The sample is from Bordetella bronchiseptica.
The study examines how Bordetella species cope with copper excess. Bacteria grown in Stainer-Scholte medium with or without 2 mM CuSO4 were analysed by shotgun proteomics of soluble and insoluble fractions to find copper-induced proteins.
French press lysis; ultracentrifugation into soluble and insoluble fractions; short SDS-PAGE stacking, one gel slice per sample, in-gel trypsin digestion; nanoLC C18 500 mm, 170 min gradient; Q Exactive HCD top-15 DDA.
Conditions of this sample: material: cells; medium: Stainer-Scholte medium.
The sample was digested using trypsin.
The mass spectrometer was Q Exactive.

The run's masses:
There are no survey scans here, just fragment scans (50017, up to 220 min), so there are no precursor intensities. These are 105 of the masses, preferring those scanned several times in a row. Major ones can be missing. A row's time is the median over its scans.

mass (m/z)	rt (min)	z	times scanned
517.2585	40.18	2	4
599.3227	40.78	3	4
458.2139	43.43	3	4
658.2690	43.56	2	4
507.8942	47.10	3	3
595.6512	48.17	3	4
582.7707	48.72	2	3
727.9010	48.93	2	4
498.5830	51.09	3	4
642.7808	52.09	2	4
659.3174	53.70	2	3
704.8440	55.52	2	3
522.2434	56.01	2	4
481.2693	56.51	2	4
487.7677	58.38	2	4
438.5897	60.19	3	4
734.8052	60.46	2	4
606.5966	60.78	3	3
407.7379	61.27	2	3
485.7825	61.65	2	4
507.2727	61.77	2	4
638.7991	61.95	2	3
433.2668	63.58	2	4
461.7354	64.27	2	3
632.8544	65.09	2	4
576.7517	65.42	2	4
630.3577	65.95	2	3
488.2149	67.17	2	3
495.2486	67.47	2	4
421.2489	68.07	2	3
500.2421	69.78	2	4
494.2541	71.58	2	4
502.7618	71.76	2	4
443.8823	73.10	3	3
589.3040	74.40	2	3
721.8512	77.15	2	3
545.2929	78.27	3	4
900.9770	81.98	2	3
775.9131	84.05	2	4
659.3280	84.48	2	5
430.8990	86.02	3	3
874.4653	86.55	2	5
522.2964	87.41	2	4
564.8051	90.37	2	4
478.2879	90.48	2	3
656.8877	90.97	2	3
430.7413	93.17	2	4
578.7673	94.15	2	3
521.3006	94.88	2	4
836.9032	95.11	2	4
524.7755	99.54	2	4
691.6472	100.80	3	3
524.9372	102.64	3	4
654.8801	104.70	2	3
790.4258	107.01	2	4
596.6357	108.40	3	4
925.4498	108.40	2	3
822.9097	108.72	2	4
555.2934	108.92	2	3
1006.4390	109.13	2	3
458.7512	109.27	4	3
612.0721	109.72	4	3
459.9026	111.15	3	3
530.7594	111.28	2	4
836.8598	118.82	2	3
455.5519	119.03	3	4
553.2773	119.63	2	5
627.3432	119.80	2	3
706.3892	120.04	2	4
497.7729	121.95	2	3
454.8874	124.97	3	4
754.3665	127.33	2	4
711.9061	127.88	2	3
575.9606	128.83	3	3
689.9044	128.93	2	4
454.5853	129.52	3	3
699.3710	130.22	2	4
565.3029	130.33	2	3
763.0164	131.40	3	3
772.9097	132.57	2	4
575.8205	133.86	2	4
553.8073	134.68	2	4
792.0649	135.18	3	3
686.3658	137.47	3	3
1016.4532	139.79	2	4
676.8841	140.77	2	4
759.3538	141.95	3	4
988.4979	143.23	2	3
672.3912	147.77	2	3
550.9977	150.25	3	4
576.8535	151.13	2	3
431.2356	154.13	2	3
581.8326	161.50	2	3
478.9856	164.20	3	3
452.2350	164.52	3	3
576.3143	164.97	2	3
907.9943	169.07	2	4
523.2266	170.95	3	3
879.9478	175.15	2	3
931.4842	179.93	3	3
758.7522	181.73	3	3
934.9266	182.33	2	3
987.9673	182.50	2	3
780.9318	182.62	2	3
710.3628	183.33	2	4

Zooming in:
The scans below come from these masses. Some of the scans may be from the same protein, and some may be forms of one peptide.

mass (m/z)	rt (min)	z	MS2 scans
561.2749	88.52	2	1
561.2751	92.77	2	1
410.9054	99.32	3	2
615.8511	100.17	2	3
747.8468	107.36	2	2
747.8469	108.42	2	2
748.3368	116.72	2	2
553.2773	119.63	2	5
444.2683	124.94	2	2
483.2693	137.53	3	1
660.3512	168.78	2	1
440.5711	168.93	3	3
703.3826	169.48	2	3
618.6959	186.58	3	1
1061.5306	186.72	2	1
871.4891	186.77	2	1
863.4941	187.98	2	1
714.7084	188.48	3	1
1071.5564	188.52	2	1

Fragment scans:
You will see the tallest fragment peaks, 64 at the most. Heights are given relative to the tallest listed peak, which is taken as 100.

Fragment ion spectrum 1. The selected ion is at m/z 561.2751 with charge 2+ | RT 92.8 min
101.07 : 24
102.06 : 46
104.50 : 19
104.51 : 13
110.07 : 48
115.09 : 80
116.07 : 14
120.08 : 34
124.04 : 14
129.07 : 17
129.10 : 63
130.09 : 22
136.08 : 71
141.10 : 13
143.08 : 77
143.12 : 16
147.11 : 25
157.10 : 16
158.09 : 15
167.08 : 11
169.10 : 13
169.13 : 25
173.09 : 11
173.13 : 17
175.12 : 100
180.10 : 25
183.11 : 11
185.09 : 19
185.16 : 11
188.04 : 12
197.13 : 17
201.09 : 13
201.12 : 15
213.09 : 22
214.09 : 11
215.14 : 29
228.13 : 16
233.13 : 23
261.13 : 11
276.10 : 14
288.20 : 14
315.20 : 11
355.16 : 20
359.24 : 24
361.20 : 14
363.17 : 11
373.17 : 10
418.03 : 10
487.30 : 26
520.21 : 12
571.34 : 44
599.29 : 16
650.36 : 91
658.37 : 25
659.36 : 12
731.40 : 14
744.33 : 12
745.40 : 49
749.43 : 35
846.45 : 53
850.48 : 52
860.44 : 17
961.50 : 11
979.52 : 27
Putative peptide: AGM[Oxidation]TSSPLWR (99%)
Protein: Large ribosomal subunit protein uL4 (rplD, Q7WRC4)
Annotated peaks: 175.12 is y1, 361.20 is y2, 571.34 is y4, 658.37 is y5, 745.40 is y6, 846.45 is y7, 129.07 is b2, 276.10 is b3, 158.09 is y1-NH3, 101.07 is a2
Probable co-eluting peptide: AAETVYQAIR (2+, m/z 561.30): 143.08 is b2, 288.20 is y2, 359.24 is y3, 373.17 is b4, 487.30 is y4, 650.36 is y5, 749.43 is y6, 850.48 is y7, 979.52 is y8

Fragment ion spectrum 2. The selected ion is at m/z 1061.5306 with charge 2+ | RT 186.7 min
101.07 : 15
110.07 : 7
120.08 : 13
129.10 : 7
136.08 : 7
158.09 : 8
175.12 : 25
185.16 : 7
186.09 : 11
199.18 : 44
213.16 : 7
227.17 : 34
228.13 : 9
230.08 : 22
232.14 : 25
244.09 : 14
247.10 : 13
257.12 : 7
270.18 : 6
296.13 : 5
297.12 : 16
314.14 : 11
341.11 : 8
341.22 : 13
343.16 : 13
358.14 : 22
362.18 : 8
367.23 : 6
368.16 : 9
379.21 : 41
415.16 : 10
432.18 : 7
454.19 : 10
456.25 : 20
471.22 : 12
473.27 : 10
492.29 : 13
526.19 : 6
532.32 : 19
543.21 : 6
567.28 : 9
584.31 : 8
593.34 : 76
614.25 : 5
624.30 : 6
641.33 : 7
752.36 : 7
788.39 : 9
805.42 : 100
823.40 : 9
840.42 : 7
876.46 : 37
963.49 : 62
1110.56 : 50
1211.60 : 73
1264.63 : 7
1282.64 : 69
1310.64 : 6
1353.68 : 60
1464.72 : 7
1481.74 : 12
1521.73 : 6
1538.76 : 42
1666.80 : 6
Putative peptide: LLNDQGQAATFSAPDTIFGR (99%)
Protein: Large ribosomal subunit protein uL4 (rplD, Q7WRC4)
Annotated peaks: 175.12 is y1, 232.14 is y2, 379.21 is y3, 492.29 is y4, 593.34 is y5, 805.42 is y7, 876.46 is y8, 963.49 is y9, 1110.56 is y10, 1211.60 is y11, 1282.64 is y12, 1353.68 is y13, 1481.74 is y14, 1538.76 is y15, 1666.80 is y16, 227.17 is b2, 341.22 is b3, 456.25 is b4, 584.31 is b5, 641.33 is b6, 840.42 is b8, 158.09 is y1-NH3, 362.18 is y3-NH3, 788.39 is y7-NH3, 1264.63 is y12-H2O, 1464.72 is y14-NH3, 1521.73 is y15-NH3, 567.28 is b5-NH3, 624.30 is b6-NH3, 823.40 is b8-NH3, 199.18 is a2, 186.09 is int(QG), 228.13 is int(LN), 230.08 is int(ND), 244.09 is int(DQ), 257.12 is int(GQA), 343.16 is int(LND), 358.14 is int(NDQ), 415.16 is int(NDQG), 471.22 is int(LNDQ), 101.07 is Imm-Q, 120.08 is Imm-F

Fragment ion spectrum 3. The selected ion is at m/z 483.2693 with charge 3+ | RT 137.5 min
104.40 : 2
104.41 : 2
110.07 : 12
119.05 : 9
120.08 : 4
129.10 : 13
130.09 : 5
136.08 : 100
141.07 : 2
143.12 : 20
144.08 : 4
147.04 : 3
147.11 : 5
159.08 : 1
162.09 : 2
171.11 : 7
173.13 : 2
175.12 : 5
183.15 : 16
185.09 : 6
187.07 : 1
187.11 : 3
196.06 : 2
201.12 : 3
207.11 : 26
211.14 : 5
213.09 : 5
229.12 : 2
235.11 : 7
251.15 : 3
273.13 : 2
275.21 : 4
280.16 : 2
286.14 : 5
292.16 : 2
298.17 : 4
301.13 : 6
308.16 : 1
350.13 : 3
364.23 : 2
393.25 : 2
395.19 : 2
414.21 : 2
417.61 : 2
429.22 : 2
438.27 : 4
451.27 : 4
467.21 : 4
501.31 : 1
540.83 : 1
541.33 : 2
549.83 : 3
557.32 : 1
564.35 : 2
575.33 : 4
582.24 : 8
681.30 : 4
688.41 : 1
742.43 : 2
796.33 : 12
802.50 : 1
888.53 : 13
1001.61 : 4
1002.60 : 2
Putative peptide: YADPLSLIHYKK (99%)
Protein: Large ribosomal subunit protein uL4 (rplD, Q7WRC4)
Annotated peaks: 147.11 is y1, 275.21 is y2, 438.27 is y3, 575.33 is y4, 688.41 is y5, 888.53 is y7, 1001.61 is y8, 501.31 is y8++, 549.83 is y9++, 235.11 is b2, 350.13 is b3, 129.10 is y1-H2O, 130.09 is y1-NH3, 557.32 is y4-H2O, 540.83 is y9-H2O++, 541.33 is y9-NH3++, 207.11 is a2, 159.08 is int(AD-CO), 173.13 is int(LS-CO), 183.15 is int(PL-CO), 185.09 is int(DP-CO), 187.07 is int(AD), 201.12 is int(LS), 211.14 is int(PL), 213.09 is int(DP), 251.15 is int(IH), 273.13 is int(HY-CO), 280.16 is int(PLS-H2O), 292.16 is int(YK), 298.17 is int(PLS), 301.13 is int(HY), 364.23 is int(LIH), 414.21 is int(IHY), 429.22 is int(HYK), 451.27 is int(SLIH), 110.07 is Imm-H, 136.08 is Imm-Y

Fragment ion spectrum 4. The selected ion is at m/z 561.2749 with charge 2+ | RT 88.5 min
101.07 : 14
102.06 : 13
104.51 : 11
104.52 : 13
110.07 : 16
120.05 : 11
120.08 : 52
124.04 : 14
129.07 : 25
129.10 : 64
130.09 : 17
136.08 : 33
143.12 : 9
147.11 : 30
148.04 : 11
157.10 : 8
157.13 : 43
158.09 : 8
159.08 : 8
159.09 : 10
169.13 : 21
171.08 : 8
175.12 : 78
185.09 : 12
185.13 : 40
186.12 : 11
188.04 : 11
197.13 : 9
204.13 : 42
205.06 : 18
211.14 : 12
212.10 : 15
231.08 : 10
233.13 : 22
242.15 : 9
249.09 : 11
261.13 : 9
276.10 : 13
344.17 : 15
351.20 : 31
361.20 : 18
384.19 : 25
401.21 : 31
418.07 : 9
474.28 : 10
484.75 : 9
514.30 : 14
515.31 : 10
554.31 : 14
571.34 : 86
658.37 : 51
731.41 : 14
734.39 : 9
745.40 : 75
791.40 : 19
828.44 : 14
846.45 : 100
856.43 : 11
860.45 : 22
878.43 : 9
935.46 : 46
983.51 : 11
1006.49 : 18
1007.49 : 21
Same precursor as scan 1, but 4 min earlier. The peaks in common include that scan's b2, b3, y1, y2, y4, y5, y6 and y7.
Putative peptide: AGM[Oxidation]TSSPLWR (99%)
Protein: Large ribosomal subunit protein uL4 (rplD, Q7WRC4)
Annotated peaks: 175.12 is y1, 361.20 is y2, 474.28 is y3, 571.34 is y4, 658.37 is y5, 745.40 is y6, 846.45 is y7, 129.07 is b2, 276.10 is b3, 158.09 is y1-NH3, 344.17 is y2-NH3, 554.31 is y4-NH3, 828.44 is y7-H2O, 212.10 is b3-CH4SO, 101.07 is a2, 159.09 is Imm-W
Probable co-eluting peptide: IAGSGGYLPER (2+, m/z 560.29): 185.13 is b2, 242.15 is b3, 401.21 is y3, 514.30 is y4, 734.39 is y6, 791.40 is y7, 935.46 is y9, 1006.49 is y10

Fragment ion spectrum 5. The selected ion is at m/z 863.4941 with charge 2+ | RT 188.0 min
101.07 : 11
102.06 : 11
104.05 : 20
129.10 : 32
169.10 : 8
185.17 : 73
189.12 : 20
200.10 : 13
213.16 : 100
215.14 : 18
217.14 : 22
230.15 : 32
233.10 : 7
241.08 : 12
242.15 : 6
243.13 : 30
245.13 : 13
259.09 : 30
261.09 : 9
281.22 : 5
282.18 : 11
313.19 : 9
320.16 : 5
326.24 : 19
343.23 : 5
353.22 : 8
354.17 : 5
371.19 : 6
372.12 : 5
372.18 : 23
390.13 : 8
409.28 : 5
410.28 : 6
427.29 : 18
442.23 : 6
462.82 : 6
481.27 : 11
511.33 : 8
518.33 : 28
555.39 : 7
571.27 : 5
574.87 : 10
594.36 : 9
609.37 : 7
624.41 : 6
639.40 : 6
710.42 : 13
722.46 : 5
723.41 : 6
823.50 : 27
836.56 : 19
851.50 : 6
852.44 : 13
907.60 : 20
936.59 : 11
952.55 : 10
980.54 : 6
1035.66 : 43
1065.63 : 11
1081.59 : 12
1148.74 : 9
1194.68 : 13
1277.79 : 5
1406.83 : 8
Putative peptide: VLITKPAIAQLEEMLG (99%)
Protein: Large ribosomal subunit protein uL4 (rplD, Q7WRC4)
Annotated peaks: 189.12 is y2, 320.16 is y3, 213.16 is b2, 326.24 is b3, 427.29 is b4, 555.39 is b5, 836.56 is b8, 907.60 is b9, 1035.66 is b10, 518.33 is b10++, 1148.74 is b11, 574.87 is b11++, 1277.79 is b12, 639.40 is b12++, 1406.83 is b13, 409.28 is b4-H2O, 185.17 is a2, 169.10 is int(PA), 200.10 is int(AQ), 215.14 is int(IT), 217.14 is int(ML-CO), 230.15 is int(TK), 233.10 is int(EM-CO), 241.08 is int(EE-H2O), 242.15 is int(QL), 243.13 is int(LE), 245.13 is int(ML), 259.09 is int(EE), 261.09 is int(EM), 282.18 is int(PAI), 313.19 is int(IAQ), 343.23 is int(ITK), 353.22 is int(PAIA), 354.17 is int(LEE-H2O), 371.19 is int(QLE), 372.12 is int(EEM-H2O), 372.18 is int(LEE), 390.13 is int(EEM), 410.28 is int(KPAI), 442.23 is int(AQLE), 594.36 is int(PAIAQL), 101.07 is Imm-Q, 102.06 is Imm-E, 104.05 is Imm-M

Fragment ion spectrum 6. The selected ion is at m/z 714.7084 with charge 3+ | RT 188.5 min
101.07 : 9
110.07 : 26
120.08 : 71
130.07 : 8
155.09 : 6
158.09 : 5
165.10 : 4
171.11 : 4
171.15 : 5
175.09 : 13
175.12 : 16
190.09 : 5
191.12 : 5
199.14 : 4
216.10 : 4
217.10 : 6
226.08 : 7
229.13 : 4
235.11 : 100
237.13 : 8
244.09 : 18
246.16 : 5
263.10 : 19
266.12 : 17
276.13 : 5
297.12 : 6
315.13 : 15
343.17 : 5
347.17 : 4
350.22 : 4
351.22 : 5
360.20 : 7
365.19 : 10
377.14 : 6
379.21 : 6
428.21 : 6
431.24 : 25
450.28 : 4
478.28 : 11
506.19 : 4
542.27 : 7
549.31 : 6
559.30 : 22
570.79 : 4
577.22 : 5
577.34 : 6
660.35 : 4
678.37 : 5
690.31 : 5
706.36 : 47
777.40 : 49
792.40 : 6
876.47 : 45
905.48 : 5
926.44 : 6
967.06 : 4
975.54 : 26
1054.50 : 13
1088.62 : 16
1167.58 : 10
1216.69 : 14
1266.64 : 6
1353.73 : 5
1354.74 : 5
Putative peptide: DFNEALVHQIVVAFQANAR (99%)
Protein: Large ribosomal subunit protein uL4 (rplD, Q7WRC4)
Annotated peaks: 175.12 is y1, 246.16 is y2, 360.20 is y3, 431.24 is y4, 559.30 is y5, 706.36 is y6, 777.40 is y7, 876.47 is y8, 975.54 is y9, 1088.62 is y10, 1216.69 is y11, 1353.73 is y12, 263.10 is b2, 377.14 is b3, 506.19 is b4, 577.22 is b5, 690.31 is b6, 926.44 is b8, 1054.50 is b9, 1167.58 is b10, 1266.64 is b11, 158.09 is y1-NH3, 229.13 is y2-NH3, 343.17 is y3-NH3, 542.27 is y5-NH3, 235.11 is a2, 171.11 is int(VA), 171.15 is int(VV-CO), 199.14 is int(VV), 216.10 is int(NE-CO), 226.08 is int(NE-H2O), 237.13 is int(VH), 244.09 is int(NE), 266.12 is int(HQ), 276.13 is int(FQ), 297.12 is int(NEA-H2O), 315.13 is int(NEA), 347.17 is int(AFQ), 350.22 is int(LVH), 365.19 is int(VHQ), 379.21 is int(HQI), 428.21 is int(NEAL), 478.28 is int(LVHQ), 101.07 is Imm-Q, 110.07 is Imm-H, 120.08 is Imm-F, 1354.74 is y12 13C

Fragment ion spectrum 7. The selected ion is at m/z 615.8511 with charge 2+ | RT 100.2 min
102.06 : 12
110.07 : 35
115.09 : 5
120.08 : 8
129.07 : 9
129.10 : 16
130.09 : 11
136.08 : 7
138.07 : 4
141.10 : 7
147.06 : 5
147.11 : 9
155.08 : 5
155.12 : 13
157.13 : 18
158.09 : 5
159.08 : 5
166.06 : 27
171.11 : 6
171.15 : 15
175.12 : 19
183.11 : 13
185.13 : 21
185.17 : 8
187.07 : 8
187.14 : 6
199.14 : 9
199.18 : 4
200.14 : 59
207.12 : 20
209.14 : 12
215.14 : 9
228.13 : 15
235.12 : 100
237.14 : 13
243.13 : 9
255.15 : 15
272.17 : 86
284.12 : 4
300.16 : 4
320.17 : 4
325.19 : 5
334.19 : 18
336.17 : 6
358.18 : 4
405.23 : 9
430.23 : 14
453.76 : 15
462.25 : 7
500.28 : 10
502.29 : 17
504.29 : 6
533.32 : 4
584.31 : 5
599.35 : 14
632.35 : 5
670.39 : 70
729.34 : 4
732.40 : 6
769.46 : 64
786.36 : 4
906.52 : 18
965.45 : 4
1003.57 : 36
Putative peptide: NLPHVAVVEPR (99%)
Protein: Large ribosomal subunit protein uL4 (rplD, Q7WRC4)
Annotated peaks: 175.12 is y1, 272.17 is y2, 500.28 is y4, 599.35 is y5, 670.39 is y6, 769.46 is y7, 906.52 is y8, 453.76 is y8++, 1003.57 is y9, 502.29 is y9++, 228.13 is b2, 325.19 is b3, 462.25 is b4, 632.35 is b6, 158.09 is y1-NH3, 255.15 is y2-NH3, 200.14 is a2, 171.11 is int(VA), 171.15 is int(VV-CO), 199.14 is int(VV), 207.12 is int(PH-CO), 209.14 is int(HV-CO), 235.12 is int(PH), 237.14 is int(HV), 334.19 is int(PHV), 405.23 is int(PHVA), 504.29 is int(PHVAV), 102.06 is Imm-E, 110.07 is Imm-H

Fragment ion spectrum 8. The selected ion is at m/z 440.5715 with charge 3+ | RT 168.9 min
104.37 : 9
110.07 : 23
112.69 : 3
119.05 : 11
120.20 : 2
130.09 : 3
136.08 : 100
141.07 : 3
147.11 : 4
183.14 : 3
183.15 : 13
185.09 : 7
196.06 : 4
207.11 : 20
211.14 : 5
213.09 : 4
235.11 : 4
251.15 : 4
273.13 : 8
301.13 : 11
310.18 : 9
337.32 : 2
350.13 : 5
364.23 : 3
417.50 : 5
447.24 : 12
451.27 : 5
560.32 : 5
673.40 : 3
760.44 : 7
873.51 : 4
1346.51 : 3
Against scan 3, this peptide measures about 128.09 Da lighter. Recurring here: that scan's b2, b3 and y1. Moved by the same mass: that scan's y3 to 310.18 (y2 here), y4 to 447.24 (y3 here), y5 to 560.32 (y4 here), y7 to 760.44 (y6 here), y8 to 873.51 (y7 here).
Putative peptide: YADPLSLIHYK (99%)
Protein: Large ribosomal subunit protein uL4 (rplD, Q7WRC4)
Annotated peaks: 147.11 is y1, 310.18 is y2, 447.24 is y3, 560.32 is y4, 673.40 is y5, 760.44 is y6, 873.51 is y7, 235.11 is b2, 350.13 is b3, 130.09 is y1-NH3, 207.11 is a2, 183.15 is int(PL-CO), 185.09 is int(DP-CO), 211.14 is int(PL), 213.09 is int(DP), 251.15 is int(IH), 273.13 is int(HY-CO), 301.13 is int(HY), 364.23 is int(LIH), 451.27 is int(SLIH), 110.07 is Imm-H, 136.08 is Imm-Y

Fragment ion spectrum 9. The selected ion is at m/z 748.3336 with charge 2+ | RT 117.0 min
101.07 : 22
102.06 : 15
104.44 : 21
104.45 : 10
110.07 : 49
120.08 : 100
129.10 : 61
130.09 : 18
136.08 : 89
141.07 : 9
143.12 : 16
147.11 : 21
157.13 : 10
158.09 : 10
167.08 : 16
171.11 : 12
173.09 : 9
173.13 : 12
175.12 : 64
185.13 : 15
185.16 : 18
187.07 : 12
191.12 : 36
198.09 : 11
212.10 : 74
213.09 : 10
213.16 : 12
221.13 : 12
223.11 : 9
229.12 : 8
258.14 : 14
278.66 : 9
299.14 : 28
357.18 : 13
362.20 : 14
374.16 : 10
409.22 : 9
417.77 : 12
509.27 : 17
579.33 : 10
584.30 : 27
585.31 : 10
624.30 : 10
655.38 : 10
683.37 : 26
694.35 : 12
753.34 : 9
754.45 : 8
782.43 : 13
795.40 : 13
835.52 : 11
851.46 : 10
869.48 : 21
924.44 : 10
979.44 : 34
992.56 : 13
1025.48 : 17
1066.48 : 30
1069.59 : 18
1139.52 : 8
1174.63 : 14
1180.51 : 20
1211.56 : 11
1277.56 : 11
Putative peptide: AFPNSPEEN[Deamidated]FSQK (99%)
Protein: Large ribosomal subunit protein uL4 (rplD, Q7WRC4)
Annotated peaks: 147.11 is y1, 362.20 is y3, 509.27 is y4, 624.30 is y5, 753.34 is y6, 979.44 is y8, 1066.48 is y9, 1180.51 is y10, 1277.56 is y11, 129.10 is y1-H2O, 130.09 is y1-NH3, 258.14 is y2-NH3, 191.12 is a2, 299.14 is int(PNS), 101.07 is Imm-Q, 102.06 is Imm-E, 120.08 is Imm-F

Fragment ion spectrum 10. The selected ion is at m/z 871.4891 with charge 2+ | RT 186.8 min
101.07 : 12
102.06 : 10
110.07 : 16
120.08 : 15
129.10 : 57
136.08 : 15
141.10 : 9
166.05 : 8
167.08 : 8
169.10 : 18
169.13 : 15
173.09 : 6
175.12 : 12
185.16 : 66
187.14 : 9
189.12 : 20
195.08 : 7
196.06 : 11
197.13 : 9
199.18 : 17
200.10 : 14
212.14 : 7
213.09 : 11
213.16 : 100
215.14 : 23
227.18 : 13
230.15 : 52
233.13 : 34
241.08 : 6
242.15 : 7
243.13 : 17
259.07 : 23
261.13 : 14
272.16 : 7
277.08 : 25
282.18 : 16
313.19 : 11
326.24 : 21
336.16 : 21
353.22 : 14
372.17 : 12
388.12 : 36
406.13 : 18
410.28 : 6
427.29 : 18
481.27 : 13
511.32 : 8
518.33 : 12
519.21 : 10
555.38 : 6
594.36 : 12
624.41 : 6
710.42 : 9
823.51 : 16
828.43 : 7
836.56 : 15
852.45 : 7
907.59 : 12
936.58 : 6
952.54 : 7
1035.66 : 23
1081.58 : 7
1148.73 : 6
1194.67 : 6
Compared with scan 5, this peptide measures about 15.99 Da heavier. The peaks in common include scan 5's b4, b5, b8, b9, b10, b10++, b11 and y2. Shifted by that mass: that scan's y3 to 336.16.
Putative peptide: VLITKPAIAQLEEM[Oxidation]LG (99%)
Protein: Large ribosomal subunit protein uL4 (rplD, Q7WRC4)
Annotated peaks: 189.12 is y2, 336.16 is y3, 213.16 is b2, 326.24 is b3, 427.29 is b4, 555.38 is b5, 836.56 is b8, 907.59 is b9, 1035.66 is b10, 518.33 is b10++, 1148.73 is b11, 272.16 is y3-CH4SO, 185.16 is a2, 282.18 is int(PAI), 313.19 is int(IAQ), 353.22 is int(PAIA), 372.17 is int(LEE), 388.12 is int(EEM[Oxidation]-H2O), 406.13 is int(EEM[Oxidation]), 410.28 is int(KPAI), 519.21 is int(LEEM[Oxidation]), 594.36 is int(PAIAQL), 101.07 is Imm-Q, 102.06 is Imm-E

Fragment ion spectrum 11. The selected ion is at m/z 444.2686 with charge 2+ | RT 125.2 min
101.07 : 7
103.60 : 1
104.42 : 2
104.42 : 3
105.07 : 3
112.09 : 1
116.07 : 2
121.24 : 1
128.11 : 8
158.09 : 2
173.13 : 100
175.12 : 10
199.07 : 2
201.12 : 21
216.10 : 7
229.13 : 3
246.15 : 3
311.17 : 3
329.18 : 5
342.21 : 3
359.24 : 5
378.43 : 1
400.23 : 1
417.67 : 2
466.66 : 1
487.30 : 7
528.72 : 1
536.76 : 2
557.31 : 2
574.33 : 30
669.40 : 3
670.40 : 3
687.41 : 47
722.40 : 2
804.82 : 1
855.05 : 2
Putative peptide: SILSQLAR (99%)
Protein: Large ribosomal subunit protein uL4 (rplD, Q7WRC4)
Annotated peaks: 175.12 is y1, 246.15 is y2, 359.24 is y3, 487.30 is y4, 574.33 is y5, 687.41 is y6, 201.12 is b2, 158.09 is y1-NH3, 229.13 is y2-NH3, 342.21 is y3-NH3, 557.31 is y5-NH3, 669.40 is y6-H2O, 670.40 is y6-NH3, 173.13 is a2, 216.10 is int(SQ), 311.17 is int(LSQ-H2O), 329.18 is int(LSQ), 101.07 is Imm-Q, 112.09 is Imm-R-NH3

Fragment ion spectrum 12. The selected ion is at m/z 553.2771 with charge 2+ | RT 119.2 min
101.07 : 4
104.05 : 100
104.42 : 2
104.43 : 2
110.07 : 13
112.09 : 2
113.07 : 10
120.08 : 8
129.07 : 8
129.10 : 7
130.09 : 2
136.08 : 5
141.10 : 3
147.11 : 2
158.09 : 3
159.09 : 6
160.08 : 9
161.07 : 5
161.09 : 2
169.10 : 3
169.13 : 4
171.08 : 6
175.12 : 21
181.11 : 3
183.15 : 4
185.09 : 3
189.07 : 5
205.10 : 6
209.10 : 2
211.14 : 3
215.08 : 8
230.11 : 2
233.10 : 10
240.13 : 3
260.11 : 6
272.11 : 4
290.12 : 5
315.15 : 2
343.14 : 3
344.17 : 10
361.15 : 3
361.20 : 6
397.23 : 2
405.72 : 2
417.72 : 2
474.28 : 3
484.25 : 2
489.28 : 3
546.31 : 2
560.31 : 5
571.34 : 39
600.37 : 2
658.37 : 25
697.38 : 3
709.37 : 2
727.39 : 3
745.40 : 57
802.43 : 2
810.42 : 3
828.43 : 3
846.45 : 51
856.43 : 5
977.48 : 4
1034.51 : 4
Compared with scan 4, this peptide measures about 16.00 Da lighter. Recurring here: scan 4's b2, y1, y2, y3, y4, y5, y6 and y7. Moved by the same mass: that scan's b3 to 260.11.
Putative peptide: AGMTSSPLWR (99%)
Protein: Large ribosomal subunit protein uL4 (rplD, Q7WRC4)
Annotated peaks: 175.12 is y1, 361.20 is y2, 474.28 is y3, 571.34 is y4, 658.37 is y5, 745.40 is y6, 846.45 is y7, 977.48 is y8, 1034.51 is y9, 129.07 is b2, 260.11 is b3, 361.15 is b4, 158.09 is y1-NH3, 344.17 is y2-NH3, 727.39 is y6-H2O, 828.43 is y7-H2O, 343.14 is b4-H2O, 101.07 is a2, 161.07 is int(GM-CO), 183.15 is int(PL-CO), 185.09 is int(SP), 189.07 is int(GM), 205.10 is int(MT-CO), 211.14 is int(PL), 215.08 is int(MT-H2O), 233.10 is int(MT), 272.11 is int(GMT-H2O), 290.12 is int(GMT), 397.23 is int(PLW), 484.25 is int(SPLW), 104.05 is Imm-M, 112.09 is Imm-R-NH3, 159.09 is Imm-W

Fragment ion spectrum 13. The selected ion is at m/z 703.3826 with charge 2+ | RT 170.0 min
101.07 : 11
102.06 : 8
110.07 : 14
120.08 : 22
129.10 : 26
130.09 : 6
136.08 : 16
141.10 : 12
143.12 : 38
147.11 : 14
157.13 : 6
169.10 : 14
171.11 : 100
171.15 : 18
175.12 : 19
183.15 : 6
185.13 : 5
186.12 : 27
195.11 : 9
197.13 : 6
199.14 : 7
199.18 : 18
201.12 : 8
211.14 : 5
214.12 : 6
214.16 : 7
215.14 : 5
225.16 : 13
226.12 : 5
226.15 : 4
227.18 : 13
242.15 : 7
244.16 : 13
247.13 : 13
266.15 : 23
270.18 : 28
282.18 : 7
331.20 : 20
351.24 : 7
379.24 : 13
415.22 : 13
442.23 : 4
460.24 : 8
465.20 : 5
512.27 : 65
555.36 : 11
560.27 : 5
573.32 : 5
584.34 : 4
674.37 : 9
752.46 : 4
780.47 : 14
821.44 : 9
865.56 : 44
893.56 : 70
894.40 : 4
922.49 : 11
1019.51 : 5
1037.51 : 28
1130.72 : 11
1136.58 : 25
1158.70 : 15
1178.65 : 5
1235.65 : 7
Putative peptide: VAVVDTFTLESPK (99%)
Protein: Large ribosomal subunit protein uL4 (rplD, Q7WRC4)
Annotated peaks: 147.11 is y1, 244.16 is y2, 331.20 is y3, 460.24 is y4, 573.32 is y5, 674.37 is y6, 821.44 is y7, 922.49 is y8, 1037.51 is y9, 1136.58 is y10, 1235.65 is y11, 171.11 is b2, 270.18 is b3, 129.10 is y1-H2O, 130.09 is y1-NH3, 226.15 is y2-H2O, 442.23 is y4-H2O, 1019.51 is y9-H2O, 351.24 is b4-H2O, 143.12 is a2, 415.22 is int(VVDT), 465.20 is int(DTFT), 102.06 is Imm-E, 120.08 is Imm-F

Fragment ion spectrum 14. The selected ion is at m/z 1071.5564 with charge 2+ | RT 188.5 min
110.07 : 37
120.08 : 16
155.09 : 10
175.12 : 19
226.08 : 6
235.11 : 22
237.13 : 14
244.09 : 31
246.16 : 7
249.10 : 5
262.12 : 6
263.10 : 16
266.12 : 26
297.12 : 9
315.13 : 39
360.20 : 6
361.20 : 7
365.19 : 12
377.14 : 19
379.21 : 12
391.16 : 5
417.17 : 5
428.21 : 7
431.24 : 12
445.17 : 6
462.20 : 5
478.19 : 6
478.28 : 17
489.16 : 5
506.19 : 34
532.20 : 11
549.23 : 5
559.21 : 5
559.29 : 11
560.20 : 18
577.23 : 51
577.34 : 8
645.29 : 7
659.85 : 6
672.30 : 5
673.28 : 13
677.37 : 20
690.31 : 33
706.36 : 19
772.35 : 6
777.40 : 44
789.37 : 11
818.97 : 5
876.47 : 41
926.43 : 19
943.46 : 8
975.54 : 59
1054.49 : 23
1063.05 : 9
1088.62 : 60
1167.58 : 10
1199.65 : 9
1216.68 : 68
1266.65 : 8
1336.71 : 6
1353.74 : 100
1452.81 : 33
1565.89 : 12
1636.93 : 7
The same neutral mass as scan 6, in a different charge state and at about the same time. The peaks in common include scan 6's y5, y6, y7, y8, y9, y10, y11 and y12.
Putative peptide: DFNEALVHQIVVAFQANAR (99%)
Protein: Large ribosomal subunit protein uL4 (rplD, Q7WRC4)
Annotated peaks: 175.12 is y1, 246.16 is y2, 360.20 is y3, 431.24 is y4, 559.29 is y5, 706.36 is y6, 777.40 is y7, 876.47 is y8, 975.54 is y9, 1088.62 is y10, 1216.68 is y11, 1353.74 is y12, 677.37 is y12++, 1452.81 is y13, 1565.89 is y14, 1636.93 is y15, 818.97 is y15++, 263.10 is b2, 377.14 is b3, 506.19 is b4, 577.23 is b5, 690.31 is b6, 789.37 is b7, 926.43 is b8, 1054.49 is b9, 1167.58 is b10, 1266.65 is b11, 1199.65 is y11-NH3, 1336.71 is y12-NH3, 489.16 is b4-NH3, 559.21 is b5-H2O, 560.20 is b5-NH3, 672.30 is b6-H2O, 673.28 is b6-NH3, 772.35 is b7-NH3, 235.11 is a2, 478.19 is a4, 549.23 is a5, 1063.05 is prec-NH3++, 226.08 is int(NE-H2O), 237.13 is int(VH), 244.09 is int(NE), 262.12 is int(FN), 266.12 is int(HQ), 297.12 is int(NEA-H2O), 315.13 is int(NEA), 365.19 is int(VHQ), 379.21 is int(HQI), 391.16 is int(FNE), 428.21 is int(NEAL), 462.20 is int(FNEA), 478.28 is int(LVHQ), 110.07 is Imm-H, 120.08 is Imm-F

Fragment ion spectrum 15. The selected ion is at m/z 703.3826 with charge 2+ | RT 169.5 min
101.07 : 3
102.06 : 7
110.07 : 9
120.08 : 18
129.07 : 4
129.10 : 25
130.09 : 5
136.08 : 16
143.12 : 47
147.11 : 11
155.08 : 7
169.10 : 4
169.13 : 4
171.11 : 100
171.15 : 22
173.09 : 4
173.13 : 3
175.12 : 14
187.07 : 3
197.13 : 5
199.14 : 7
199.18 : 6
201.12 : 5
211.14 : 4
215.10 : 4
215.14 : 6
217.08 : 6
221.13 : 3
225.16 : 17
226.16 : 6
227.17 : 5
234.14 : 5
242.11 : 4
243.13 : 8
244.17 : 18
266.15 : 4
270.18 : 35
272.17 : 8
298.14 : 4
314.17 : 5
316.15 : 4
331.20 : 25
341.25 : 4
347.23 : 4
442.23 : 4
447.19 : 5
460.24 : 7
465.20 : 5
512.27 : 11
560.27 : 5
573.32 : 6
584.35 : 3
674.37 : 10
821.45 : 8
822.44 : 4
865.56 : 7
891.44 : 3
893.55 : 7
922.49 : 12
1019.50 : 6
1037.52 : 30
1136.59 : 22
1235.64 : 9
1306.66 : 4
Same precursor as scan 13. Shared peaks include that scan's y4, y5, y6, y7, y8, y9, y10 and y11.
Putative peptide: VAVVDTFTLESPK (99%)
Protein: Large ribosomal subunit protein uL4 (rplD, Q7WRC4)
Annotated peaks: 147.11 is y1, 244.17 is y2, 331.20 is y3, 460.24 is y4, 573.32 is y5, 674.37 is y6, 821.45 is y7, 922.49 is y8, 1037.52 is y9, 1136.59 is y10, 1235.64 is y11, 171.11 is b2, 270.18 is b3, 129.10 is y1-H2O, 130.09 is y1-NH3, 226.16 is y2-H2O, 314.17 is y3-NH3, 442.23 is y4-H2O, 1019.50 is y9-H2O, 143.12 is a2, 171.15 is int(VV-CO), 197.13 is int(TL-H2O), 199.14 is int(VV), 215.10 is int(VD), 215.14 is int(TL), 217.08 is int(DT), 243.13 is int(LE), 298.14 is int(VDT-H2O), 316.15 is int(VDT), 465.20 is int(DTFT), 102.06 is Imm-E, 120.08 is Imm-F

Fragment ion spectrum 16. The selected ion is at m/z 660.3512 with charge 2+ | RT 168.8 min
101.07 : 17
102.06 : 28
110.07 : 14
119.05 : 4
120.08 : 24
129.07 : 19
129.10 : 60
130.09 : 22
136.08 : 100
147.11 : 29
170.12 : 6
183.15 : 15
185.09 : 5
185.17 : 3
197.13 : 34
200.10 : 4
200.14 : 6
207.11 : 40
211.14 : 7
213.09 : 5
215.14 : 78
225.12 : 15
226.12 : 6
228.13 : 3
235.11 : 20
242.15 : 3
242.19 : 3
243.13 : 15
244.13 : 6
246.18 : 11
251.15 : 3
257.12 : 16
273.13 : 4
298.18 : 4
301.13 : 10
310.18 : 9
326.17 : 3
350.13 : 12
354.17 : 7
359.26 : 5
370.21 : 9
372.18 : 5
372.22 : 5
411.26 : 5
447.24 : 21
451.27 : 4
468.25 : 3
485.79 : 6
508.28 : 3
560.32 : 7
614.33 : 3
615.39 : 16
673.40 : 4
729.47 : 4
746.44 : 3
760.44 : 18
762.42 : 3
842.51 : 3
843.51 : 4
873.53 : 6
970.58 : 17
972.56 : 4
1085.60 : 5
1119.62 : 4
Same neutral mass as scan 8, in a different charge state and at about the same time. The peaks in common include that scan's b3, y1, y2, y3, y4, y5, y6 and y7.
Putative peptide: YADPLSLIHYK (99%)
Protein: Large ribosomal subunit protein uL4 (rplD, Q7WRC4)
Annotated peaks: 147.11 is y1, 310.18 is y2, 447.24 is y3, 560.32 is y4, 673.40 is y5, 760.44 is y6, 873.53 is y7, 970.58 is y8, 485.79 is y8++, 1085.60 is y9, 235.11 is b2, 350.13 is b3, 129.10 is y1-H2O, 130.09 is y1-NH3, 207.11 is a2, 298.18 is int(PLS), 326.17 is int(DPL), 411.26 is int(PLSL), 451.27 is int(SLIH), 110.07 is Imm-H, 136.08 is Imm-Y

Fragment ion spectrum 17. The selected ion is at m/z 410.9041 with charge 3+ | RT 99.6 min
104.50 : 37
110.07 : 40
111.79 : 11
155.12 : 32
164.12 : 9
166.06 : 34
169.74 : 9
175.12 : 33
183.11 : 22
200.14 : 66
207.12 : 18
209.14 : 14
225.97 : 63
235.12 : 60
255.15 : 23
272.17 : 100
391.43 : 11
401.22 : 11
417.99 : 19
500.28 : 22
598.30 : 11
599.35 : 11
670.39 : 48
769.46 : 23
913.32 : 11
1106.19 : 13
Same neutral mass as scan 7, at another charge. Shared peaks include scan 7's y1, y2, y4, y5, y6 and y7.
Putative peptide: NLPHVAVVEPR (99%)
Protein: Large ribosomal subunit protein uL4 (rplD, Q7WRC4)
Annotated peaks: 175.12 is y1, 272.17 is y2, 401.22 is y3, 500.28 is y4, 599.35 is y5, 670.39 is y6, 769.46 is y7, 255.15 is y2-NH3, 200.14 is a2, 207.12 is int(PH-CO), 235.12 is int(PH), 110.07 is Imm-H

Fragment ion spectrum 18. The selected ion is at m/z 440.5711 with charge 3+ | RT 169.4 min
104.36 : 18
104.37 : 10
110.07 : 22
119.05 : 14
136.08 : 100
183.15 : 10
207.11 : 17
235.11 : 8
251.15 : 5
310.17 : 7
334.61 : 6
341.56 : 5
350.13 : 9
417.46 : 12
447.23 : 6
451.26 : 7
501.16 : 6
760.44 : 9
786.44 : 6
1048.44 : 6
Same precursor as scan 8. The peaks in common include scan 8's b2, b3, y2, y3 and y6.
Putative peptide: YADPLSLIHYK (99%)
Protein: Large ribosomal subunit protein uL4 (rplD, Q7WRC4)
Annotated peaks: 310.17 is y2, 447.23 is y3, 760.44 is y6, 235.11 is b2, 350.13 is b3, 207.11 is a2, 251.15 is int(IH), 451.26 is int(SLIH), 110.07 is Imm-H, 136.08 is Imm-Y

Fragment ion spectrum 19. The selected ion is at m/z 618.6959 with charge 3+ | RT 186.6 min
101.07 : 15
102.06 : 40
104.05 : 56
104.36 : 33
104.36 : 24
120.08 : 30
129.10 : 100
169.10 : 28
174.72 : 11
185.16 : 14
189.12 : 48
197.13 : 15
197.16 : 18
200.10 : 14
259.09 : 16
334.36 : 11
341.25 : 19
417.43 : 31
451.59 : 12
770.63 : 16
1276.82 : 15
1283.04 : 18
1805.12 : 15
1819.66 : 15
Compared with scan 5, this peptide measures about 128.09 Da heavier. Shared peaks include that scan's y2. Moved by the same mass: scan 5's b2 to 341.25 (b3 here), b11 to 1276.82 (b12 here).
Putative peptide: KVLITKPAIAQLEEMLG (60%); or other (40%)
Protein: Large ribosomal subunit protein uL4 (rplD, Q7WRC4), if the peptide is right
Annotated peaks: 189.12 is y2, 341.25 is b3, 1276.82 is b12, 101.07 is Imm-Q, 102.06 is Imm-E, 104.05 is Imm-M

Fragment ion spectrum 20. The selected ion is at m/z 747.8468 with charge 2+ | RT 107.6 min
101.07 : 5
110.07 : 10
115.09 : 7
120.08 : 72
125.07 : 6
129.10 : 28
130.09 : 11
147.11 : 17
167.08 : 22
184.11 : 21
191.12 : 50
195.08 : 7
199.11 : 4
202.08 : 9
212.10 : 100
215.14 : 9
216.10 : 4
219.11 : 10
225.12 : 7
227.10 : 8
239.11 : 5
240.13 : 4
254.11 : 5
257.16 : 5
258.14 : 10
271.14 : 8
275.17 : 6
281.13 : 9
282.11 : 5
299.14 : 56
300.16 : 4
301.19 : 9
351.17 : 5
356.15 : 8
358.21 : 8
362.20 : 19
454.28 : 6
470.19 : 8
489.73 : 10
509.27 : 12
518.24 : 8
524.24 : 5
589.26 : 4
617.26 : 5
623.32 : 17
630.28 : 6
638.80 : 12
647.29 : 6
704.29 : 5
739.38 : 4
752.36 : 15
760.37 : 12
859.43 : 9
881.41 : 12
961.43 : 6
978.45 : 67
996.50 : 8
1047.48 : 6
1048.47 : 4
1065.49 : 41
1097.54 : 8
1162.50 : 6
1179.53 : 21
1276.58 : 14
Compared with scan 9, the neutral mass is about 0.97 Da lighter. Recurring here: that scan's y1, y3 and y4. Moved by the same mass: that scan's y5 to 623.32, y6 to 752.36, y8 to 978.45, y9 to 1065.49, y10 to 1179.53.
Putative peptide: AFPNSPEENFSQK (99%)
Protein: Large ribosomal subunit protein uL4 (rplD, Q7WRC4)
Annotated peaks: 147.11 is y1, 275.17 is y2, 362.20 is y3, 509.27 is y4, 623.32 is y5, 752.36 is y6, 881.41 is y7, 978.45 is y8, 489.73 is y8++, 1065.49 is y9, 1179.53 is y10, 1276.58 is y11, 638.80 is y11++, 219.11 is b2, 129.10 is y1-H2O, 130.09 is y1-NH3, 257.16 is y2-H2O, 258.14 is y2-NH3, 961.43 is y8-NH3, 1047.48 is y9-H2O, 1048.47 is y9-NH3, 524.24 is y9-H2O++, 1162.50 is y10-NH3, 630.28 is y11-NH3++, 191.12 is a2, 184.11 is int(PN-CO), 199.11 is int(PE-CO), 202.08 is int(NS), 212.10 is int(PN), 216.10 is int(SQ), 227.10 is int(PE), 281.13 is int(PNS-H2O), 299.14 is int(PNS), 356.15 is int(PEE), 470.19 is int(PEEN), 617.26 is int(PEENF), 704.29 is int(PEENFS), 101.07 is Imm-Q, 120.08 is Imm-F

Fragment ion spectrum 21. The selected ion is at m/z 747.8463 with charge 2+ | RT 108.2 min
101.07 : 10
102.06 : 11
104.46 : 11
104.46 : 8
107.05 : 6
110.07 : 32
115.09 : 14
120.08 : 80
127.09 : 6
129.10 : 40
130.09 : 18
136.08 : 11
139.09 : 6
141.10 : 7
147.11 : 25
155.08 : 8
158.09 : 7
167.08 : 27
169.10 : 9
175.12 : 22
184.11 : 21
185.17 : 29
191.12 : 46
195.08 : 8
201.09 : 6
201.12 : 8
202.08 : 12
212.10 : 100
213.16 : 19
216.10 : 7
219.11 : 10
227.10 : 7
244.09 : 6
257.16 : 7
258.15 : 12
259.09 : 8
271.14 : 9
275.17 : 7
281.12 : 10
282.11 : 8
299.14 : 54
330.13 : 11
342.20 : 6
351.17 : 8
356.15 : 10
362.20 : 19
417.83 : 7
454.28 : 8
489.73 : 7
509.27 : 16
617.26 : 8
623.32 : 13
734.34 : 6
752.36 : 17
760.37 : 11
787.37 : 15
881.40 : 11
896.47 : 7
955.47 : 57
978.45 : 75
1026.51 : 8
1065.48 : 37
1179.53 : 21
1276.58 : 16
The same precursor as scan 20. Recurring here: that scan's y5, y6, y7, y8, y8++, y9, y10 and y11.
Putative peptide: AFPNSPEENFSQK (99%)
Protein: Large ribosomal subunit protein uL4 (rplD, Q7WRC4)
Annotated peaks: 147.11 is y1, 275.17 is y2, 362.20 is y3, 509.27 is y4, 623.32 is y5, 752.36 is y6, 881.40 is y7, 978.45 is y8, 489.73 is y8++, 1065.48 is y9, 1179.53 is y10, 1276.58 is y11, 219.11 is b2, 129.10 is y1-H2O, 130.09 is y1-NH3, 257.16 is y2-H2O, 258.15 is y2-NH3, 734.34 is y6-H2O, 191.12 is a2, 281.12 is int(PNS-H2O), 299.14 is int(PNS), 356.15 is int(PEE), 617.26 is int(PEENF), 101.07 is Imm-Q, 102.06 is Imm-E, 120.08 is Imm-F

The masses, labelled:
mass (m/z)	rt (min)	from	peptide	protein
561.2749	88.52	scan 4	AGM[Oxidation]TSSPLWR	rplD
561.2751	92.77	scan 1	AGM[Oxidation]TSSPLWR	rplD
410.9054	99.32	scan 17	NLPHVAVVEPR	rplD
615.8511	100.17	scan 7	NLPHVAVVEPR	rplD
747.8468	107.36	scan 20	AFPNSPEENFSQK	rplD
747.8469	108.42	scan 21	AFPNSPEENFSQK	rplD
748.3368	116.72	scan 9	AFPNSPEEN[Deamidated]FSQK	rplD
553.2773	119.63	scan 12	AGMTSSPLWR	rplD
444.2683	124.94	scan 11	SILSQLAR	rplD
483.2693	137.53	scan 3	YADPLSLIHYKK	rplD
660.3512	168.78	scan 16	YADPLSLIHYK	rplD
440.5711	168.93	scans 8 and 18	YADPLSLIHYK	rplD
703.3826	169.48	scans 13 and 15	VAVVDTFTLESPK	rplD
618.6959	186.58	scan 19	KVLITKPAIAQLEEMLG (uncertain)	rplD, if the peptide is right
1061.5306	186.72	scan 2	LLNDQGQAATFSAPDTIFGR	rplD
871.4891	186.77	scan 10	VLITKPAIAQLEEM[Oxidation]LG	rplD
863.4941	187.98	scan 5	VLITKPAIAQLEEMLG	rplD
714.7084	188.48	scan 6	DFNEALVHQIVVAFQANAR	rplD
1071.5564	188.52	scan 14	DFNEALVHQIVVAFQANAR	rplD

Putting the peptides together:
- Scans 1, 2, 3, 4, 5, 6, 7, 8, 9, 10, 11, 12, 13, 14, 15, 16, 17, 18, 20 and 21: 10 peptides of Large ribosomal subunit protein uL4 (rplD, Q7WRC4). These scans cover residues 5-43, 73-82, 87-99, 111-118, 122-134 and 167-205 of its 205 residues. Scan 19 may belong here too.